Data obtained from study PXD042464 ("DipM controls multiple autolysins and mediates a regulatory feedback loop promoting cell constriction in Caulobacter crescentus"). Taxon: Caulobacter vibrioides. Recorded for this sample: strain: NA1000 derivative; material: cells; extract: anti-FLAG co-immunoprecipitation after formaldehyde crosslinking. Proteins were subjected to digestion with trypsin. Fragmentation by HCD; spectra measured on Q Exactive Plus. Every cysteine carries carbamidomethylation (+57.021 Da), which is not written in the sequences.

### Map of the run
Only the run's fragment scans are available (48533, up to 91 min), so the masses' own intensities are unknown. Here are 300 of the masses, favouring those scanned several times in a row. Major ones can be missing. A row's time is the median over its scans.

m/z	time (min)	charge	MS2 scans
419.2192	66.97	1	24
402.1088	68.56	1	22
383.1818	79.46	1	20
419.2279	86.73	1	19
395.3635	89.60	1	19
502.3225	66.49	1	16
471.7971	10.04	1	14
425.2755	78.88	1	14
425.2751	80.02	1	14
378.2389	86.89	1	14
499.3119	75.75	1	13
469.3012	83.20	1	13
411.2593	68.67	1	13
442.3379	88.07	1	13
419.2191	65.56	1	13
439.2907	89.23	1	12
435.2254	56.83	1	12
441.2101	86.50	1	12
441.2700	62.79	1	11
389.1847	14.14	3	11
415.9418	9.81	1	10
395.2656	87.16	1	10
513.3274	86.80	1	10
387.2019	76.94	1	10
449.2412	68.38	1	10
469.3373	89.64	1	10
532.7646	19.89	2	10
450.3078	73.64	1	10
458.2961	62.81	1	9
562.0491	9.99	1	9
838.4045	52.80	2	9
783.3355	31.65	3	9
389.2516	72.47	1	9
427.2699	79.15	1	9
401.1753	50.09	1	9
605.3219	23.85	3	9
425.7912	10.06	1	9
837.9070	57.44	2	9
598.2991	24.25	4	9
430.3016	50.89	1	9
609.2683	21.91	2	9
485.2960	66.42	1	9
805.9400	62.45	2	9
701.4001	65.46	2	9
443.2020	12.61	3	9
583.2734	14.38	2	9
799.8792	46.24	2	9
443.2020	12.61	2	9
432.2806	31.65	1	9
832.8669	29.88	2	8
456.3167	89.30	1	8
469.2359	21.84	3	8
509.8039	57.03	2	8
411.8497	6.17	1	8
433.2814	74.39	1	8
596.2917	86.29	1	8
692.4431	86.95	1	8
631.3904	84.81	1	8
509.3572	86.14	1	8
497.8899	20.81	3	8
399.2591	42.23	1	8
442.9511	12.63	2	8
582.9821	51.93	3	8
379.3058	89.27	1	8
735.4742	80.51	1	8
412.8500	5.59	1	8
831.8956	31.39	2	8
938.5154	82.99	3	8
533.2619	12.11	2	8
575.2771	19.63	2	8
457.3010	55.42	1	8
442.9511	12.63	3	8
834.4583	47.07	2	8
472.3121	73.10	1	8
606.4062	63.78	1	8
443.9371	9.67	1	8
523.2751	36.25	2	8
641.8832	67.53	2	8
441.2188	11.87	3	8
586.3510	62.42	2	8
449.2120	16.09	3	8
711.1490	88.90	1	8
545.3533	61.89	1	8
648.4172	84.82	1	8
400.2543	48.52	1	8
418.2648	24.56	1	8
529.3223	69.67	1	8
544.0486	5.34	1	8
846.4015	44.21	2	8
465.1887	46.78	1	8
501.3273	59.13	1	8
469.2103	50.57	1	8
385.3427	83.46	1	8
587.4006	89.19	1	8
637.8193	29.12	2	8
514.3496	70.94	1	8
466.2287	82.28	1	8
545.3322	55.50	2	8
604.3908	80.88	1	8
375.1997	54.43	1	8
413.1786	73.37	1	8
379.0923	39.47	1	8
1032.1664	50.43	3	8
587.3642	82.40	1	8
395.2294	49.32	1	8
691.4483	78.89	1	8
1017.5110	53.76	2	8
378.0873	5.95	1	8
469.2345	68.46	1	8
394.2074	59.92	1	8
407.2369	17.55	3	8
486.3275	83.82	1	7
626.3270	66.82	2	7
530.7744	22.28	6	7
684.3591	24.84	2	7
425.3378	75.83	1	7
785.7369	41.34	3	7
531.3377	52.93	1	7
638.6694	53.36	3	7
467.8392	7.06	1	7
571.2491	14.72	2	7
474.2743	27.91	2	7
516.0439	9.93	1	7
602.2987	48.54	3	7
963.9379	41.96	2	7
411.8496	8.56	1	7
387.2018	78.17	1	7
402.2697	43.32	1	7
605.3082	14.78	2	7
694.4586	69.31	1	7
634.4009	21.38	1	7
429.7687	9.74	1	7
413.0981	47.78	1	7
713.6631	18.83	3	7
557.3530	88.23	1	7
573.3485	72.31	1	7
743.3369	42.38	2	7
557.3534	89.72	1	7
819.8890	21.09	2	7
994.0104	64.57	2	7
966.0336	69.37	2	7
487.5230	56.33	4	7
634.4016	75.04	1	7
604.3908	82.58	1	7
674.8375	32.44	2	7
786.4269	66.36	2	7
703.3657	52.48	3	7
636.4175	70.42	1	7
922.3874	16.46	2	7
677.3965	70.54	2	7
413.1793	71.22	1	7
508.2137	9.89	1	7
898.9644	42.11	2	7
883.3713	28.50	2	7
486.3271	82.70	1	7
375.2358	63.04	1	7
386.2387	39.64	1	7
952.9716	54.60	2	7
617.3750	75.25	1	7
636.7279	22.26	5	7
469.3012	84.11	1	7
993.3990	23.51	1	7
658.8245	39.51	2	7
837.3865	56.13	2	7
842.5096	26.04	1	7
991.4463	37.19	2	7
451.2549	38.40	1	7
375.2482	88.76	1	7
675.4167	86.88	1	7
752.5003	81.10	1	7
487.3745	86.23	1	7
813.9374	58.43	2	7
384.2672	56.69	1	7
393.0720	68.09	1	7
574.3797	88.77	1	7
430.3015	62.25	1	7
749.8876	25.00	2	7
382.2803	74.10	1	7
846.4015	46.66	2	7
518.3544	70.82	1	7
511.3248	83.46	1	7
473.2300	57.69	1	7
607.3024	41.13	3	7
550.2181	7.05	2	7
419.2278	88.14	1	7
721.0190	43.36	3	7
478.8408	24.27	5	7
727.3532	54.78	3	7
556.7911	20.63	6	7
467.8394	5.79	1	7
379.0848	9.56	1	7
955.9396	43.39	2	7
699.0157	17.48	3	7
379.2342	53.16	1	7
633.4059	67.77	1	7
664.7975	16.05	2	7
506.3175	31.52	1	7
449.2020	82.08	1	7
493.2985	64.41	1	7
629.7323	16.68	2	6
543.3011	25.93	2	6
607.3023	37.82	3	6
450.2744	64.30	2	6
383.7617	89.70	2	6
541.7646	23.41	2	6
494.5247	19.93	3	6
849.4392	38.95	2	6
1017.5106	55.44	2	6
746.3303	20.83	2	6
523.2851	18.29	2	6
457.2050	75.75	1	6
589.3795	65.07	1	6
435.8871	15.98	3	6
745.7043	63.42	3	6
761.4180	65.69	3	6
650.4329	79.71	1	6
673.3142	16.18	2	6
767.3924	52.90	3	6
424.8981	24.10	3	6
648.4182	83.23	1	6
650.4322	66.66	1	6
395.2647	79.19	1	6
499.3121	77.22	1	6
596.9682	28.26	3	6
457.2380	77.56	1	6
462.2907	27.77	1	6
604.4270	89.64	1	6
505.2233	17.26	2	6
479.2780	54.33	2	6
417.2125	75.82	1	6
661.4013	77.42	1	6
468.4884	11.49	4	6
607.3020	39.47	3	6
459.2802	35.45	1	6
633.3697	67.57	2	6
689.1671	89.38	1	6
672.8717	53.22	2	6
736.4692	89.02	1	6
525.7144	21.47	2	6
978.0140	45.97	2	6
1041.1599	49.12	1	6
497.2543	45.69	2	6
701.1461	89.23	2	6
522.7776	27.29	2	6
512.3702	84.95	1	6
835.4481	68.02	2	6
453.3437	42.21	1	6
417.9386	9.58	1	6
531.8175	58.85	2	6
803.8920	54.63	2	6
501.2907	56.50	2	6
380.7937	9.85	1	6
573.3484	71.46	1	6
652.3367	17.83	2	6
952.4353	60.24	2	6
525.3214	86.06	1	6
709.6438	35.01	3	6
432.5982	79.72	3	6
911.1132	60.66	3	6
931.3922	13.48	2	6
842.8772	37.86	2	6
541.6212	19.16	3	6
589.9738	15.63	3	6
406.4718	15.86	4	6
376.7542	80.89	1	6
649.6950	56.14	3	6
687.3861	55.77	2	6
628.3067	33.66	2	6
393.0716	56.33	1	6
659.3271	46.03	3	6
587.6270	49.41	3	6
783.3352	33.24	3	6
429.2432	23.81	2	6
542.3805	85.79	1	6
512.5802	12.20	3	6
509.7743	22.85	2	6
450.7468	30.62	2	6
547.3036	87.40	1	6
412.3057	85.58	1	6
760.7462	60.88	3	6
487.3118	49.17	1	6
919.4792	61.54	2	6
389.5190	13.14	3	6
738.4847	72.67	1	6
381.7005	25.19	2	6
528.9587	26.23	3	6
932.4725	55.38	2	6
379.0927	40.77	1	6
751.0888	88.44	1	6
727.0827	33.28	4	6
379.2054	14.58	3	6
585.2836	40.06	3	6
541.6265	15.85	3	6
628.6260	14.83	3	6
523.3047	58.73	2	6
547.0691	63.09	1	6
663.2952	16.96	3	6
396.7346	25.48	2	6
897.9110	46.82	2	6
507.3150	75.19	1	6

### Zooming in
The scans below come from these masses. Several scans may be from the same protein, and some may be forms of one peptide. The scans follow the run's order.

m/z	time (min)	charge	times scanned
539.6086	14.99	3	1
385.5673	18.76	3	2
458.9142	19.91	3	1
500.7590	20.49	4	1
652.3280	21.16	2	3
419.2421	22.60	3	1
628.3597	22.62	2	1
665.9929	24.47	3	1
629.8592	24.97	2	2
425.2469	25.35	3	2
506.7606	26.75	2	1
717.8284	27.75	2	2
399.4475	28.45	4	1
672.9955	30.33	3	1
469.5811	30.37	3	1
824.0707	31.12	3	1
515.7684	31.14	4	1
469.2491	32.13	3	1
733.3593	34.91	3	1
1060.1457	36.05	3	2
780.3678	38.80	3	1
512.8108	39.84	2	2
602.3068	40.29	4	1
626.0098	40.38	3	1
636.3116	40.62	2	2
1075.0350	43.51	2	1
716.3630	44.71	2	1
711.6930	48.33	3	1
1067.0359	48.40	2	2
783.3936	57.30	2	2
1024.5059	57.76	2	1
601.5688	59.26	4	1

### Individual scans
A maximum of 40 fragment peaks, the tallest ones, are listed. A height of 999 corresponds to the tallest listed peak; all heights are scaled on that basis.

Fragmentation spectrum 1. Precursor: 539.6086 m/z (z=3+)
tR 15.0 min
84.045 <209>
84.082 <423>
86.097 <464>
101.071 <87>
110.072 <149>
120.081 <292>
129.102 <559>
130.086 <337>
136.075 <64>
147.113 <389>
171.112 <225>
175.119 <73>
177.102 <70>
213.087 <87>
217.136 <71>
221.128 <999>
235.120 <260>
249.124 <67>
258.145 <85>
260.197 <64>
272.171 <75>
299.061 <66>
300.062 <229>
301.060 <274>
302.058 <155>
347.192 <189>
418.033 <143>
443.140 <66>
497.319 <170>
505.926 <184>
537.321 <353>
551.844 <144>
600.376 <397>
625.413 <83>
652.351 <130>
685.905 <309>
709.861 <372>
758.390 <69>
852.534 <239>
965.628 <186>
Rank 1: TPDDDTRDKLIAEK - 90%
Peak identities:
ion	m/z
Imm-E-H2O	84.045
Imm-K-NH3	84.082
Imm-L/I	86.097
y1-H2O	129.102
y1-NH3	130.086
y1	147.113
a2	171.112
y2-H2O	258.145
y3	347.192
internal PDDD	443.140
y13(3+)	505.926
y9(2+)	537.321
y11(2+)	652.351
y12(2+)	709.861
y13(2+)	758.390

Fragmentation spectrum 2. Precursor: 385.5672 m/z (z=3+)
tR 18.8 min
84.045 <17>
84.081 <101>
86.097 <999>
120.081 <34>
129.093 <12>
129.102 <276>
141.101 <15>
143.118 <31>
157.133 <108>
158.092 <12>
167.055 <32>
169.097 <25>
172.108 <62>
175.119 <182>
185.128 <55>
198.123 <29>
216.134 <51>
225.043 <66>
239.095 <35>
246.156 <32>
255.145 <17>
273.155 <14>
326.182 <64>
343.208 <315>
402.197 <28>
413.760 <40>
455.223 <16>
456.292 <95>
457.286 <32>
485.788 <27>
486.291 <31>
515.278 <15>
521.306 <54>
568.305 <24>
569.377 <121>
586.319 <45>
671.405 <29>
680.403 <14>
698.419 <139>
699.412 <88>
Rank 1: IAGSKEIIPAR - 99%
Peak identities:
ion	m/z
Imm-E-H2O	84.045
Imm-K-NH3	84.081
Imm-L/I	86.097
internal PA-CO	141.101
a2	157.133
y1-NH3	158.092
internal PA	169.097
y3(2+)	172.108
y1	175.119
b2	185.128
internal SK-H2O	198.123
internal SK	216.134
y2	246.156
internal GSK-H2O	255.145
internal GSK	273.155
y3-NH3	326.182
y3	343.208
internal GSKE	402.197
y7(2+)	413.760
y4	456.292
y9(2+)	485.788
y9(2+) isotope	486.291
y10(2+)	521.306
b6-H2O	568.305
y5	569.377
b6	586.319
y6-H2O	680.403
y6	698.419

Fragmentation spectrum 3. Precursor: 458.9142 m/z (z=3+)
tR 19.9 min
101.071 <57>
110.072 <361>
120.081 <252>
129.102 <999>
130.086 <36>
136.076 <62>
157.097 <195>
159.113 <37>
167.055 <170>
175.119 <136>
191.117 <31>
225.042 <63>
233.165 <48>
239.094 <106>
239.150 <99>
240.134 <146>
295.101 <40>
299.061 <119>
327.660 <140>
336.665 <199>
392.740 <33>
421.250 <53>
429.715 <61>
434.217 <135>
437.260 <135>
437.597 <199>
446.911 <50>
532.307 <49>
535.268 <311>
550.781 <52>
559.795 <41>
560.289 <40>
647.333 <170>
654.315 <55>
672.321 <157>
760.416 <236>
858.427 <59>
Rank 1: QKFLSVHTMGAR - 99%
Peak identities:
ion	m/z
a1	101.071
Imm-H	110.072
b2-H2O(2+)	120.081
y1	175.119
b2-H2O	239.150
b2-NH3	240.134
y6-H2O(2+)	327.660
y6(2+)	336.665
y8(2+)	429.715
y4	434.217
y5	535.268
y10-H2O(2+)	550.781
y10(2+)	559.795
y6-H2O	654.315
y6	672.321
y8	858.427

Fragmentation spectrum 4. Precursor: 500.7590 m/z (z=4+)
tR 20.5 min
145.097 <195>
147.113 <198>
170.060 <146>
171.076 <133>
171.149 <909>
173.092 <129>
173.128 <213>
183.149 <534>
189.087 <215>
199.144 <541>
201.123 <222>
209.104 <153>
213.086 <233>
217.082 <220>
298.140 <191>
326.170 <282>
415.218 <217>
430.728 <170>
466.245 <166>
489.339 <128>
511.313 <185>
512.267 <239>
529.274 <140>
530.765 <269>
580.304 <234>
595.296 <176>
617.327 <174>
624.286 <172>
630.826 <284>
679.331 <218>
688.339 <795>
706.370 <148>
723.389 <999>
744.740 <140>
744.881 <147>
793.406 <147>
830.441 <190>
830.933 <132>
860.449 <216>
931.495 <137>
Rank 1: VVTDPIDTVEAHPDRHAK - 99%
Peak identities:
ion	m/z
y1	147.113
a2	171.149
internal TD-CO	189.087
b2	199.144
y2-NH3	201.123
internal AH	209.104
internal DP	213.086
internal TD	217.082
internal DPI	326.170
b4	415.218
y7(2+)	430.728
y8(2+)	466.245
y4	511.313
b5	512.267
y14(3+)	529.274
y9(2+)	530.765
y10(2+)	580.304
y11(2+)	630.826
y12-H2O(2+)	679.331
y12(2+)	688.339
y6	723.389
y13(2+)	744.881
y14(2+)	793.406
y7	860.449

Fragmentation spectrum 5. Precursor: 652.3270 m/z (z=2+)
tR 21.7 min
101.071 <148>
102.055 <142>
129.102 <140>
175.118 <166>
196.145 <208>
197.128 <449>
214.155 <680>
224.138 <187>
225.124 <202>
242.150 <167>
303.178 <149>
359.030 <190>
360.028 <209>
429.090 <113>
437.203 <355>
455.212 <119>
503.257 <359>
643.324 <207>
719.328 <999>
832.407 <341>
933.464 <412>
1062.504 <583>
Rank 1: QLETITDAEQR - 99%
Peak identities:
ion	m/z
a1	101.071
Imm-E	102.055
y1	175.118
a2	214.155
b2-H2O	224.138
b2-NH3	225.124
b2	242.150
y2	303.178
b4-NH3	455.212
y4	503.257
prec-H2O(2+)	643.324
y6	719.328
y7	832.407
y8	933.464
y9	1062.504

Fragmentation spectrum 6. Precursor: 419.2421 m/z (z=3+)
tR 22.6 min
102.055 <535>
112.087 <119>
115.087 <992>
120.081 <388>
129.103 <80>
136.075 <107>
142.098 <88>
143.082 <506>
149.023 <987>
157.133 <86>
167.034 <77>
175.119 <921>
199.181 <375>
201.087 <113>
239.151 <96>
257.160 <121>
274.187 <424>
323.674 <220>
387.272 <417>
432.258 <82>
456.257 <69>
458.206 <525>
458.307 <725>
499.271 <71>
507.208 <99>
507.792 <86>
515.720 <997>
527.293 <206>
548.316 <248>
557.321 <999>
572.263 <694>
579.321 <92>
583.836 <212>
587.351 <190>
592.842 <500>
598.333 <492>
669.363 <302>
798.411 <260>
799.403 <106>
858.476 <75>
Rank 1: AAVRAEAEALVR - 99%
Peak identities:
ion	m/z
Imm-E	102.055
Imm-R-NH3	112.087
a2	115.087
b2	143.082
y1	175.119
internal AE	201.087
y2-NH3	257.160
y2	274.187
y3	387.272
internal VRAE	456.257
y4	458.307
y9-NH3(2+)	499.271
y9(2+)	507.792
y10-H2O(2+)	548.316
y10(2+)	557.321
y11-H2O(2+)	583.836
y5	587.351
y11(2+)	592.842
b6	598.333
b7	669.363
b8	798.411
y8	858.476

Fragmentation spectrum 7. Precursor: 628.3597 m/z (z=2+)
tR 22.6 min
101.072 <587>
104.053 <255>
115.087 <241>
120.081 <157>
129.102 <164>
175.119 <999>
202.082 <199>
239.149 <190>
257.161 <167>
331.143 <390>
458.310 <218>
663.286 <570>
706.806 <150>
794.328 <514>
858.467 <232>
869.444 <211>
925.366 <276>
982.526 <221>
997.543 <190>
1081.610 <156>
Same neutral mass as scan 6, at another charge and at about the same time. The peaks in common include that scan's y1, y4 and y8.
Rank 1: AAVRAEAEALVR - 90%
Peak identities:
ion	m/z
a2	115.087
y1	175.119
y2-NH3	257.161
y4	458.310
y8	858.467
b9	869.444
b10	982.526
y9-NH3	997.543
b11	1081.610
Likely also present: MAQMMGGGDMAR [z=2] - b3 331.143, y7 663.286, y8 794.328, y9 925.366

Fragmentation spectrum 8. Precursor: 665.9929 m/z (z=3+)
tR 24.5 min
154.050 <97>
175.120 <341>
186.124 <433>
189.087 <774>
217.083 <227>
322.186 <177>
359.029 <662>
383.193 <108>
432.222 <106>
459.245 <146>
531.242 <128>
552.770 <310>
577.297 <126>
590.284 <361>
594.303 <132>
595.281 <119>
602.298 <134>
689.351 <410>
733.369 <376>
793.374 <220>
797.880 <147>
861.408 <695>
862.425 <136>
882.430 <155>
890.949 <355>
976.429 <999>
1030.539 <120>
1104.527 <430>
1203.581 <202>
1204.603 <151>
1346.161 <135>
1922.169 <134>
Rank 1: SEGKEYVVKDGDVMHFR - 99%
Peak identities:
ion	m/z
y1	175.120
internal GK	186.124
a2	189.087
b2	217.083
y2	322.186
y3	459.245
b5	531.242
y9(2+)	552.770
y4	590.284
y10(2+)	602.298
y5	689.351
y12(2+)	733.369
b7	793.374
y13(2+)	797.880
y7	861.408
y8	976.429
y9	1104.527
y10	1203.581

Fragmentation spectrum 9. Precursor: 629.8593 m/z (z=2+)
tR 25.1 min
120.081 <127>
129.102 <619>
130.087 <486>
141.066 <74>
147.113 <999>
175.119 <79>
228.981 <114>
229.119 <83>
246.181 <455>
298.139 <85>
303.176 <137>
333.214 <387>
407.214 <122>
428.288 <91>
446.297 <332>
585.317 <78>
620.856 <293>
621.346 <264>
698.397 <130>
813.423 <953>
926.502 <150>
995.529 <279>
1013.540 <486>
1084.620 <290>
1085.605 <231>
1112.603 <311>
Rank 1: RVNSAGLDLSVK - 99%
Peak identities:
ion	m/z
y1-H2O	129.102
y1-NH3	130.087
y1	147.113
internal LD	229.119
y2	246.181
y3	333.214
b8(2+)	407.214
y4-H2O	428.288
y4	446.297
b6	585.317
prec-H2O(2+)	620.856
prec-NH3(2+)	621.346
b7	698.397
b8	813.423
b9	926.502
b10-H2O	995.529
b10	1013.540
b11	1112.603

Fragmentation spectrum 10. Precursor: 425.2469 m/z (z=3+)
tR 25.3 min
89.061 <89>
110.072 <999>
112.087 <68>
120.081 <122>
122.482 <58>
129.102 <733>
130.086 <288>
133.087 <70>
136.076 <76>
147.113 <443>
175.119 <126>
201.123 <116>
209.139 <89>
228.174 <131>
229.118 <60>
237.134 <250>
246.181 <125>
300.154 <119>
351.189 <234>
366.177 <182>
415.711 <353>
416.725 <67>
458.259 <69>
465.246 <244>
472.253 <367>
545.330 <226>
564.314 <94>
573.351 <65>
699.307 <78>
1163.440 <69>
Rank 1: HVEVVHELLAK - 99%
Peak identities:
ion	m/z
Imm-H	110.072
y1-H2O	129.102
y1-NH3	130.086
y1	147.113
y2-NH3	201.123
a2	209.139
internal VE	229.118
b2	237.134
b6(2+)	351.189
b3	366.177
b7(2+)	415.711
b4	465.246
b8(2+)	472.253
b5	564.314

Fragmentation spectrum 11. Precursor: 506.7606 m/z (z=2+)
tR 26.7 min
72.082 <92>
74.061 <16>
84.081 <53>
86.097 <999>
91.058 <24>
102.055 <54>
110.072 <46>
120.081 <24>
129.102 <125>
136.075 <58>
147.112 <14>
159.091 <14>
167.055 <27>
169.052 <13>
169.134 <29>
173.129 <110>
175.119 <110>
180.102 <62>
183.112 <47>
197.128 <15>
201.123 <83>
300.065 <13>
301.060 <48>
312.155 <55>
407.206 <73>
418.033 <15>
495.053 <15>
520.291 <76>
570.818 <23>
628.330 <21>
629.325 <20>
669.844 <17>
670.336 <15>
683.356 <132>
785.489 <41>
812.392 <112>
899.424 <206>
Rank 1: ISEYIMTR - 99%
Peak identities:
ion	m/z
Imm-T	74.061
Imm-L/I	86.097
Imm-E	102.055
Imm-Y	136.075
a2	173.129
y1	175.119
b2-H2O	183.112
b2	201.123
b3-H2O	312.155
y3	407.206
y4	520.291
y5	683.356
y6	812.392
y7	899.424

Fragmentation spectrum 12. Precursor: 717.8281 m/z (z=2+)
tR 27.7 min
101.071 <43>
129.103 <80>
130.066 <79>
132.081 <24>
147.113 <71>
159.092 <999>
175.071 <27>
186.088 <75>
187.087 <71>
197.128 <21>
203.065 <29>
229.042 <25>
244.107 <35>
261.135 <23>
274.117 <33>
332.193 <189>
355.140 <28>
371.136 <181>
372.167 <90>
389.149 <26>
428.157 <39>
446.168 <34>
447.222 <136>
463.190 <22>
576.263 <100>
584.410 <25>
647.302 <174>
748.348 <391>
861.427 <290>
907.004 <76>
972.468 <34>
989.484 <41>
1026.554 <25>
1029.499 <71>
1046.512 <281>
Rank 1: DSWGQITAEDGQK - 99%
Peak identities:
ion	m/z
Imm-Q	101.071
y1-H2O	129.103
y1	147.113
Imm-W	159.092
a2	175.071
internal GQ	186.088
b2	203.065
internal WG	244.107
internal SW	274.117
y3	332.193
b3-H2O	371.136
internal WGQ	372.167
b3	389.149
b4-H2O	428.157
b4	446.168
y4	447.222
y5	576.263
y6	647.302
y7	748.348
y8	861.427
y9-NH3	972.468
y9	989.484
y10-NH3	1029.499
y10	1046.512

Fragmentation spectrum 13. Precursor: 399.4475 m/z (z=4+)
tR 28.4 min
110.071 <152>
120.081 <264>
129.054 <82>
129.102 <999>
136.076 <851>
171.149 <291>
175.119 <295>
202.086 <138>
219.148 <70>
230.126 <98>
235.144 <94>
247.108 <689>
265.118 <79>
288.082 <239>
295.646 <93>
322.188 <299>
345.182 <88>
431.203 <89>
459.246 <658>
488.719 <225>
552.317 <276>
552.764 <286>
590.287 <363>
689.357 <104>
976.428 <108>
Relative to scan 8, this peptide measures about 401.20 Da lighter. The peaks in common include that scan's y1, y2, y3, y4, y5, y8 and y9(2+).
Rank 1: EYVVKDGDVMHFR - 99%
Peak identities:
ion	m/z
Imm-H	110.071
Imm-F	120.081
Imm-Y	136.076
y1	175.119
y3(2+)	230.126
a2	265.118
internal DGD	288.082
y4(2+)	295.646
y2	322.188
y5(2+)	345.182
y7(2+)	431.203
y3	459.246
y8(2+)	488.719
y9(2+)	552.764
y4	590.287
y5	689.357
y8	976.428

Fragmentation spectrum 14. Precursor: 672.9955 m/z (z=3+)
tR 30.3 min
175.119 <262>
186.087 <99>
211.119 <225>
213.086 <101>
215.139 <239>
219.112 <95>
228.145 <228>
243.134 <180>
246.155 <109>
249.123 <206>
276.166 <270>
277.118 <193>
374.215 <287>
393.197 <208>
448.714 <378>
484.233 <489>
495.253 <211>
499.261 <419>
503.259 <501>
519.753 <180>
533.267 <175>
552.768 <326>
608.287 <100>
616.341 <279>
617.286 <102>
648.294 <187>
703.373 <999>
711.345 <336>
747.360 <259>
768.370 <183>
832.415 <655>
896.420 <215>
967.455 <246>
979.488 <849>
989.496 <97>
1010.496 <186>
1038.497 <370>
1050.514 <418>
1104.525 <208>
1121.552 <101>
Rank 1: ARPSSPDGQAAFESIEQAR - 99%
Peak identities:
ion	m/z
y1	175.119
internal GQ	186.087
b2-NH3	211.119
internal PD	213.086
internal IE-CO	215.139
internal AF	219.112
b2	228.145
internal IE	243.134
y2	246.155
internal FE-CO	249.123
internal FE	277.118
y3	374.215
b9(2+)	448.714
b10(2+)	484.233
b5	499.261
y4	503.259
b11(2+)	519.753
y10-NH3(2+)	552.768
y5	616.341
y6	703.373
b7	711.345
b8	768.370
y7	832.415
b9	896.420
b10	967.455
y8	979.488
a11	1010.496
b11	1038.497
y9	1050.514
y10-NH3	1104.525
y10	1121.552

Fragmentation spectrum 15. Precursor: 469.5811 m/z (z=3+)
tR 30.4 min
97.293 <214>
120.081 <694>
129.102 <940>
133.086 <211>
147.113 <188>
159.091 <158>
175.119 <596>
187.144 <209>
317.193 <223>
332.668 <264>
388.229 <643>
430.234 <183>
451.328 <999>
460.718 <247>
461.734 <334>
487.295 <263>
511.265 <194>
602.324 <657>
Rank 1: DHRPWLDVAAAR - 90%
Peak identities:
ion	m/z
Imm-W	159.091
y1	175.119
y3	317.193
y4	388.229
b7(2+)	460.718
y5	487.295
y6	602.324

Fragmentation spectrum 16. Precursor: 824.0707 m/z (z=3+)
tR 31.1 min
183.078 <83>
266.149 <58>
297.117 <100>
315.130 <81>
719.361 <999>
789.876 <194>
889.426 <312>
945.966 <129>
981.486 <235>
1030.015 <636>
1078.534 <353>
Rank 1: EANPPALQAPTETDRANTEAFAR - 90%
Peak identities:
ion	m/z
b2-H2O	183.078
internal PPA	266.149
b3-H2O	297.117
b3	315.130
y20(3+)	719.361
y14(2+)	789.876
y16(2+)	889.426
y17(2+)	945.966
y18(2+)	981.486
y19(2+)	1030.015
y20(2+)	1078.534

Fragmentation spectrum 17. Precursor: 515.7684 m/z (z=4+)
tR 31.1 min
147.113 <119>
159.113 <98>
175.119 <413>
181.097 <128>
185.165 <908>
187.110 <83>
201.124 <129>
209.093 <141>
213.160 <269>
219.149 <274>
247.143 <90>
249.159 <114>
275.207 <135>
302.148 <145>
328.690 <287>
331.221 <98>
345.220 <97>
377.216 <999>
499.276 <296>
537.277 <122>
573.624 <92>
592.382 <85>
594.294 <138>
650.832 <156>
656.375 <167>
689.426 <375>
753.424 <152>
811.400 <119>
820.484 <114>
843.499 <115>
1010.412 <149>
Rank 1: IVEPDETARNDMPGFIKK - 90%
Peak identities:
ion	m/z
y1	147.113
a2	185.165
b2	213.160
y2	275.207
internal PGF	302.148
y6(2+)	345.220
y15(3+)	573.624
y5	592.382
y6	689.426
y14(2+)	811.400
y7	820.484

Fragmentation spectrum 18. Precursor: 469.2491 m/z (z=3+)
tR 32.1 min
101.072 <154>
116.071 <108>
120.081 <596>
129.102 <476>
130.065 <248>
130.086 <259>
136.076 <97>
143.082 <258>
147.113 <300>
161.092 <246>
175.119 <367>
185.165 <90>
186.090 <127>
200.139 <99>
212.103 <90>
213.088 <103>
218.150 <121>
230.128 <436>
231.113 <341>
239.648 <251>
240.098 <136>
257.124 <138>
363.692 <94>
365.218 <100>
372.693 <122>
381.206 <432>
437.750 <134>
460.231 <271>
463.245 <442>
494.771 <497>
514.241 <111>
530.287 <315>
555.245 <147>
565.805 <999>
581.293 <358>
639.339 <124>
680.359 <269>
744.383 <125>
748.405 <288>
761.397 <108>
Rank 1: QFAANLPADRFR - 99%
Peak identities:
ion	m/z
a1	101.072
Imm-F	120.081
internal AA	143.082
y1	175.119
y3(2+)	239.648
internal AAN	257.124
y6-NH3(2+)	372.693
y6(2+)	381.206
y7(2+)	437.750
prec-H2O(3+)	463.245
y8(2+)	494.771
b5-H2O	514.241
y9(2+)	530.287
y10(2+)	565.805
y11(2+)	639.339
y6-NH3	744.383
y6	761.397

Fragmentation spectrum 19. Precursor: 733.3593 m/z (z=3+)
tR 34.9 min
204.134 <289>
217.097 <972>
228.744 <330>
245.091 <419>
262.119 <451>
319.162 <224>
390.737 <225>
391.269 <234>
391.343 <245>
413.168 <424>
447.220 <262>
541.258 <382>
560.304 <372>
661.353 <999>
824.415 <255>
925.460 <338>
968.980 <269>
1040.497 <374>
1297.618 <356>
Rank 1: FNPADEKVASVDTYTLQDGK - 99%
Peak identities:
ion	m/z
y2	204.134
b2-NH3	245.091
b2	262.119
y3	319.162
internal PADE	413.168
y4	447.220
internal PADEK	541.258
y5	560.304
y6	661.353
y7	824.415
y8	925.460
y18(2+)	968.980
y9	1040.497
y12	1297.618

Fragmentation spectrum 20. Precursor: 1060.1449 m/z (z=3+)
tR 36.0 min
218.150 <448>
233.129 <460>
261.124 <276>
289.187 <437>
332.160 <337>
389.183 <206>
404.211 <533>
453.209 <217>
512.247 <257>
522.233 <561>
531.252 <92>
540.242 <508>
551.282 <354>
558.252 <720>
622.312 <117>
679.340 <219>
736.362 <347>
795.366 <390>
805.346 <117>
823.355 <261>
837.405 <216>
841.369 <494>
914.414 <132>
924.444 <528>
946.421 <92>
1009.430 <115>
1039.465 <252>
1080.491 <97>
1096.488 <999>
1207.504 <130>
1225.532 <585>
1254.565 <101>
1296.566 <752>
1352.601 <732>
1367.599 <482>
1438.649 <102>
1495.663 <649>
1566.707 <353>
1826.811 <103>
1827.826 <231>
Rank 1: GSTGPASPDAPAASANPYAGAAAEGDSTGGAFDAKA - 99%
Peak identities:
ion	m/z
y2	218.150
internal PY-CO	233.129
internal PY	261.124
y3	289.187
internal PYA	332.160
internal PYAG	389.183
y4	404.211
b6-H2O	453.209
internal PAASAN	512.247
internal PYAGAA	531.252
b7-H2O	540.242
y5	551.282
b7	558.252
y6	622.312
y7	679.340
y8	736.362
b10-H2O	823.355
y9	837.405
b10	841.369
y10	924.444
y11	1039.465
b13	1080.491
y12	1096.488
y13-H2O	1207.504
y13	1225.532
y14	1296.566
b16	1352.601
y15	1367.599
y16	1438.649
y17	1495.663
y18	1566.707
y20	1826.811

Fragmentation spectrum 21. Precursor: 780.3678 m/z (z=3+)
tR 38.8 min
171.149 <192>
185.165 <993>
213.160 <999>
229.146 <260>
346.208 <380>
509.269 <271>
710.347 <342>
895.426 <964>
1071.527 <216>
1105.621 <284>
Rank 1: IVVTTSSSGMYGNFGQSNYGAAK - 60%
Peak identities:
ion	m/z
a2	185.165
b2	213.160
y4	346.208
y5	509.269
y7	710.347
y9	895.426

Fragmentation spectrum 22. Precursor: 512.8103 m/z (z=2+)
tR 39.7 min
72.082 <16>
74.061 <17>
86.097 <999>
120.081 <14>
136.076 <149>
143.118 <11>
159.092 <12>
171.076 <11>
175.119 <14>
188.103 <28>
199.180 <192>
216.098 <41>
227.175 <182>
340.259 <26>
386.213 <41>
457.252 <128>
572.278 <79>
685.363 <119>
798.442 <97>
Rank 1: ILILDAPGGR - 99%
Peak identities:
ion	m/z
Imm-L/I	86.097
y1	175.119
a2	199.180
b2	227.175
b3	340.259
y4	386.213
y5	457.252
y6	572.278
y7	685.363
y8	798.442

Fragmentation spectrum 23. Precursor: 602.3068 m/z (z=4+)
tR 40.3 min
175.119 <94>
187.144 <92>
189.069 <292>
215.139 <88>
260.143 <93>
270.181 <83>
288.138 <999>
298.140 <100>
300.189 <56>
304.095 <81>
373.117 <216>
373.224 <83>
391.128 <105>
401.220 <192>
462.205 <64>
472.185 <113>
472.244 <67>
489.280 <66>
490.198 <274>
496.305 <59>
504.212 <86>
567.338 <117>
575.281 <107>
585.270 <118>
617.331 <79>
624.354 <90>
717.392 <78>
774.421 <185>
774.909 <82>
Rank 1: LTGDVITYDHPDNADVIAIAHR - 60%
Peak identities:
ion	m/z
y1	175.119
a2	187.144
b2	215.139
y4	496.305
y5	567.338

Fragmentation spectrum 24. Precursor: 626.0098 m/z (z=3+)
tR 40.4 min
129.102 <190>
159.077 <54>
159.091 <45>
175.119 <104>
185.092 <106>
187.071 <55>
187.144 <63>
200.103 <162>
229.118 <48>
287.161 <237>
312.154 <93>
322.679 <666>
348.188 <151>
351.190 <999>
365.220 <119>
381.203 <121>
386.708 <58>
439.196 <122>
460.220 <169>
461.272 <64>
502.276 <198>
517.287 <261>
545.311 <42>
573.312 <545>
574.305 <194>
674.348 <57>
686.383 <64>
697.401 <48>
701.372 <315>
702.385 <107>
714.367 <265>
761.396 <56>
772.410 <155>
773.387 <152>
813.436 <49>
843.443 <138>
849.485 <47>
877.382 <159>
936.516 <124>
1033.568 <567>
Rank 1: HAPPVAAGAAPSFQLISNK - 99%
Peak identities:
ion	m/z
y1-H2O	129.102
internal PS	185.092
internal AAG	200.103
b6(2+)	287.161
b7(2+)	322.679
y3	348.188
b8(2+)	351.190
internal APPV	365.220
b9(2+)	386.708
internal PSFQ	460.220
y4	461.272
b5	502.276
y9(2+)	517.287
b6	573.312
internal PSFQLI	686.383
b8	701.372
b9	772.410
b10	843.443
y7	849.485
y8	936.516
y9	1033.568

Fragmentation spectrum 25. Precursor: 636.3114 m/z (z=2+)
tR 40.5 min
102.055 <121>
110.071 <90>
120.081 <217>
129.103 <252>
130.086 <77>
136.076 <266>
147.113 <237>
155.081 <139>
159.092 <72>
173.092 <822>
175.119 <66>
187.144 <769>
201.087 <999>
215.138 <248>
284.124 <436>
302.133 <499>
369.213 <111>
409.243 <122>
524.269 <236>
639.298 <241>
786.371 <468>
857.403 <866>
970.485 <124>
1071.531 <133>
Rank 1: AETIAFDDYVK - 99%
Peak identities:
ion	m/z
Imm-E	102.055
Imm-F	120.081
y1-H2O	129.103
y1-NH3	130.086
Imm-Y	136.076
y1	147.113
a2	173.092
internal TI-CO	187.144
b2	201.087
internal TI	215.138
b3-H2O	284.124
b3	302.133
y3	409.243
y4	524.269
y5	639.298
y6	786.371
y7	857.403
y8	970.485
y9	1071.531

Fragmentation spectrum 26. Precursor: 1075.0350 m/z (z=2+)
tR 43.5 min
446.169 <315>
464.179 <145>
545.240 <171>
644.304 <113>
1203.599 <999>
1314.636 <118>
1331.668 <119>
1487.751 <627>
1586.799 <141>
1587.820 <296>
Rank 1: SM[+15.9949]TGAVVGVQPFGGEGLSGTGPK - 60%
Peak identities:
ion	m/z
b5-H2O	446.169
b5	464.179
b6-H2O	545.240
b7-H2O	644.304
y13	1203.599
y14-NH3	1314.636
y14	1331.668
y16	1487.751
y17	1586.799

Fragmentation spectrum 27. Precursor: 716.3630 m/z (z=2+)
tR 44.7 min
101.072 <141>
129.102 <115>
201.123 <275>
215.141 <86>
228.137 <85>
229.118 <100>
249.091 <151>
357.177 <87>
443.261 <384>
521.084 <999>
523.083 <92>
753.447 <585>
Rank 1: M[+15.9949]TEGLMPPEVLAK - 60%
Peak identities:
ion	m/z
y1-H2O	129.102
y2-NH3	201.123
b2	249.091
y7	753.447

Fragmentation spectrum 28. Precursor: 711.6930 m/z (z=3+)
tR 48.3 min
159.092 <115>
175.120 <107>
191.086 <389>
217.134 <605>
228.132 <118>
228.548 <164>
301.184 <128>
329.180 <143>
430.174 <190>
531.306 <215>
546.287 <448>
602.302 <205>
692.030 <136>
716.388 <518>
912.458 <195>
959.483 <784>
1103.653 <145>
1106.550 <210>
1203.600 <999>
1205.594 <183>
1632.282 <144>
Rank 1: SMTGAVVGVQPFGGEGLSGTGPK - 90%
Peak identities:
ion	m/z
a2	191.086
internal VQ	228.132
y3	301.184
internal TGAV	329.180
b5-H2O	430.174
y6	546.287
y13(2+)	602.302
y8	716.388
b10-H2O	912.458
y11	959.483
y12	1106.550
y13	1203.600

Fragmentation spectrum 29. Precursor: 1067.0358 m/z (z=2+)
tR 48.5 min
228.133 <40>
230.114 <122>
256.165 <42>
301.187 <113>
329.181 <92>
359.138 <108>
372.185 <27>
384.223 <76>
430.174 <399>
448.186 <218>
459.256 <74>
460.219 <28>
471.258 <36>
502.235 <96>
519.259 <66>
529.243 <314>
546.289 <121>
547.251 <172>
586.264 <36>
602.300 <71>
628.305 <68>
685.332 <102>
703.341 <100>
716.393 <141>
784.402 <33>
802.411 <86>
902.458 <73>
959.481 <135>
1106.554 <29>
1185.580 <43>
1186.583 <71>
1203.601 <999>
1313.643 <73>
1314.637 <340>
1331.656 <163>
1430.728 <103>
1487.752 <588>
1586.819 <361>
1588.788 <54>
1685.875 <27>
Same neutral mass as scan 28, at another charge and at about the same time. Shared peaks include that scan's y3, y6, y8, y11, y12, y13 and y13(2+).
Rank 1: SMTGAVVGVQPFGGEGLSGTGPK - 99%
Peak identities:
ion	m/z
internal VQ	228.133
internal TGA	230.114
internal VVG	256.165
y3	301.187
internal TGAV	329.181
b4-H2O	359.138
y4-H2O	384.223
b5-H2O	430.174
b5	448.186
y5	459.256
a6	519.259
b6-H2O	529.243
y6	546.289
b6	547.251
y13(2+)	602.300
b8-H2O	685.332
b8	703.341
y8	716.393
b9-H2O	784.402
b9	802.411
y10	902.458
y11	959.481
y12	1106.554
y13-H2O	1185.580
y13-NH3	1186.583
y13	1203.601
y14-H2O	1313.643
y14-NH3	1314.637
y14	1331.656
y15	1430.728
y16	1487.752
y17	1586.819
y18	1685.875

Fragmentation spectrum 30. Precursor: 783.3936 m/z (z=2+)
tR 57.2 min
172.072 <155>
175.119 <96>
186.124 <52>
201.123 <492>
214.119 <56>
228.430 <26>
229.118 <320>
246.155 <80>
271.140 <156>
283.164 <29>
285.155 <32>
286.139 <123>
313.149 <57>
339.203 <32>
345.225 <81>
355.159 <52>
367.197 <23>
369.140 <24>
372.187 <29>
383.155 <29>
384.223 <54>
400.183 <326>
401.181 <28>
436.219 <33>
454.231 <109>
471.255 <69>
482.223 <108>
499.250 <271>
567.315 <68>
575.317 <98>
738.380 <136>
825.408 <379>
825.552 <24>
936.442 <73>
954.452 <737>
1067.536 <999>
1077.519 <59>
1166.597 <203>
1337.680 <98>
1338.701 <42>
Rank 1: DLGNVIESYTEVAR - 99%
Peak identities:
ion	m/z
internal GN	172.072
y1	175.119
internal NV-CO	186.124
a2	201.123
internal NV	214.119
b2	229.118
y2	246.155
internal GNV	271.140
internal LGN	285.155
b3	286.139
y3	345.225
a4	372.187
b4-NH3	383.155
internal LGNV	384.223
b4	400.183
a5	471.255
b5-NH3	482.223
b5	499.250
y5	575.317
y6	738.380
y7	825.408
y8-H2O	936.442
y8	954.452
y9	1067.536
y10	1166.597
y12	1337.680

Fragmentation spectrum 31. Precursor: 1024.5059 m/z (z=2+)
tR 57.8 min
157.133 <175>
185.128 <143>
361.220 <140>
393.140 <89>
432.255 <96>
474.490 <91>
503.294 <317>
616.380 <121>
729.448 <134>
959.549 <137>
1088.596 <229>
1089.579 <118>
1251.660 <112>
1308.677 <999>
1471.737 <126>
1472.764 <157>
Rank 1: AIYDNYGYETEILAASVR - 99%
Peak identities:
ion	m/z
a2	157.133
b2	185.128
y3	361.220
internal YDN	393.140
y4	432.255
y5	503.294
y6	616.380
y9	959.549
y10	1088.596
y11	1251.660
y12	1308.677
y13	1471.737

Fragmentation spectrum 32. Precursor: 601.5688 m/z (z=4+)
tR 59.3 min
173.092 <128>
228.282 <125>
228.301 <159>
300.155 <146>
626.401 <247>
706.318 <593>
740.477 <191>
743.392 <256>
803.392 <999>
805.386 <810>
Rank 1: YRDEAAVIADLLAAKPLSSEDR - 60%
Peak identities:
ion	m/z
internal IAD	300.155
b6	706.318
y14(2+)	743.392
y7	803.392
b7	805.386

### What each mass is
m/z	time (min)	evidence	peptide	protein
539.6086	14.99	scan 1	TPDDDTRDKLIAEK	putA
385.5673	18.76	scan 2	IAGSKEIIPAR	ychF
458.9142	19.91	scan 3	QKFLSVHTMGAR	NADH-ubiquinone oxidoreductase subunit (A0A0H3CCA7)
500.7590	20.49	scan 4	VVTDPIDTVEAHPDRHAK	putA
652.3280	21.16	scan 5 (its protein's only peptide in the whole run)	QLETITDAEQR	HEAT repeat domain-containing protein (A0A0H3CB19) (rests on one peptide)
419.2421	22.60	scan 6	AAVRAEAEALVR	putA
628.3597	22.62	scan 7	AAVRAEAEALVR	putA
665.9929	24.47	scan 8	SEGKEYVVKDGDVMHFR	ychF
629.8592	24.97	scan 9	RVNSAGLDLSVK	putA
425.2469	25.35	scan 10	HVEVVHELLAK	gltX
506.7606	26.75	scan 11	ISEYIMTR	purC1
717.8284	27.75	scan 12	DSWGQITAEDGQK	Short-chain alcohol dehydrogenase (A0A0H3C9R0)
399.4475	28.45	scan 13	EYVVKDGDVMHFR	ychF
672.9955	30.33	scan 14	ARPSSPDGQAAFESIEQAR	Cobaltochelatase subunit CobT (A0A0H3C7M1)
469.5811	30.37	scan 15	DHRPWLDVAAAR	Tetratricopeptide repeat family protein (A0A0H3C4K3)
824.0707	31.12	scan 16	EANPPALQAPTETDRANTEAFAR	Lipoprotein (A0A0H3C6J5)
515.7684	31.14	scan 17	IVEPDETARNDMPGFIKK	putA
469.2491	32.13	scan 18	QFAANLPADRFR	rsmH
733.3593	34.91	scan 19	FNPADEKVASVDTYTLQDGK	bamE
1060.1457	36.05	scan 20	GSTGPASPDAPAASANPYAGAAAEGDSTGGAFDAKA	grpE
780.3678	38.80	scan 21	IVVTTSSSGMYGNFGQSNYGAAK (uncertain)	Short-chain alcohol dehydrogenase (A0A0H3C9R0), if the peptide is right
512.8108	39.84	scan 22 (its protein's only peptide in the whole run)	ILILDAPGGR	Aspartyl protease (A0A0H3CDY0) (rests on one peptide)
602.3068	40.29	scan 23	LTGDVITYDHPDNADVIAIAHR (uncertain)	Tetratricopeptide repeat family protein (A0A0H3C4K3), if the peptide is right
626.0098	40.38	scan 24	HAPPVAAGAAPSFQLISNK	rsmH
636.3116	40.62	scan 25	AETIAFDDYVK	ychF
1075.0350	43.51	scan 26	SM[+15.9949]TGAVVGVQPFGGEGLSGTGPK (uncertain)	putA, if the peptide is right
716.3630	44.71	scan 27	M[+15.9949]TEGLMPPEVLAK (uncertain)	Short-chain alcohol dehydrogenase (A0A0H3C9R0), if the peptide is right
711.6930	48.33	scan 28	SMTGAVVGVQPFGGEGLSGTGPK	putA
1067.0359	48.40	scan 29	SMTGAVVGVQPFGGEGLSGTGPK	putA
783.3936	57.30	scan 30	DLGNVIESYTEVAR	purC1
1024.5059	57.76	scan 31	AIYDNYGYETEILAASVR	tal
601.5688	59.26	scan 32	YRDEAAVIADLLAAKPLSSEDR (uncertain)	putA, if the peptide is right

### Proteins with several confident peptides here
- Scans 1, 4, 6, 7, 9, 17, 28 and 29: 6 peptides of Bifunctional protein PutA (putA, A0A0H3C5Q1). These scans cover residues 34-45, 84-97, 128-145, 482-499, 511-522 and 975-997 of its 1029 residues. Scans 26 and 32 may belong here too.
- Scans 2, 8, 13 and 25: 4 peptides of Ribosome-binding ATPase YchF (ychF, A0A0H3C709). These scans cover residues 58-68, 322-332 and 347-363 of its 366 residues.
- Scans 11 and 30: 2 peptides of Phosphoribosylaminoimidazole-succinocarboxamide synthase 1 (purC1, Q9A5F9). These scans cover residues 54-61 and 222-235 of its 252 residues.
- Scans 18 and 24: 2 peptides of Ribosomal RNA small subunit methyltransferase H (rsmH, B8H0A2). These scans cover residues 58-69 and 258-276 of its 311 residues.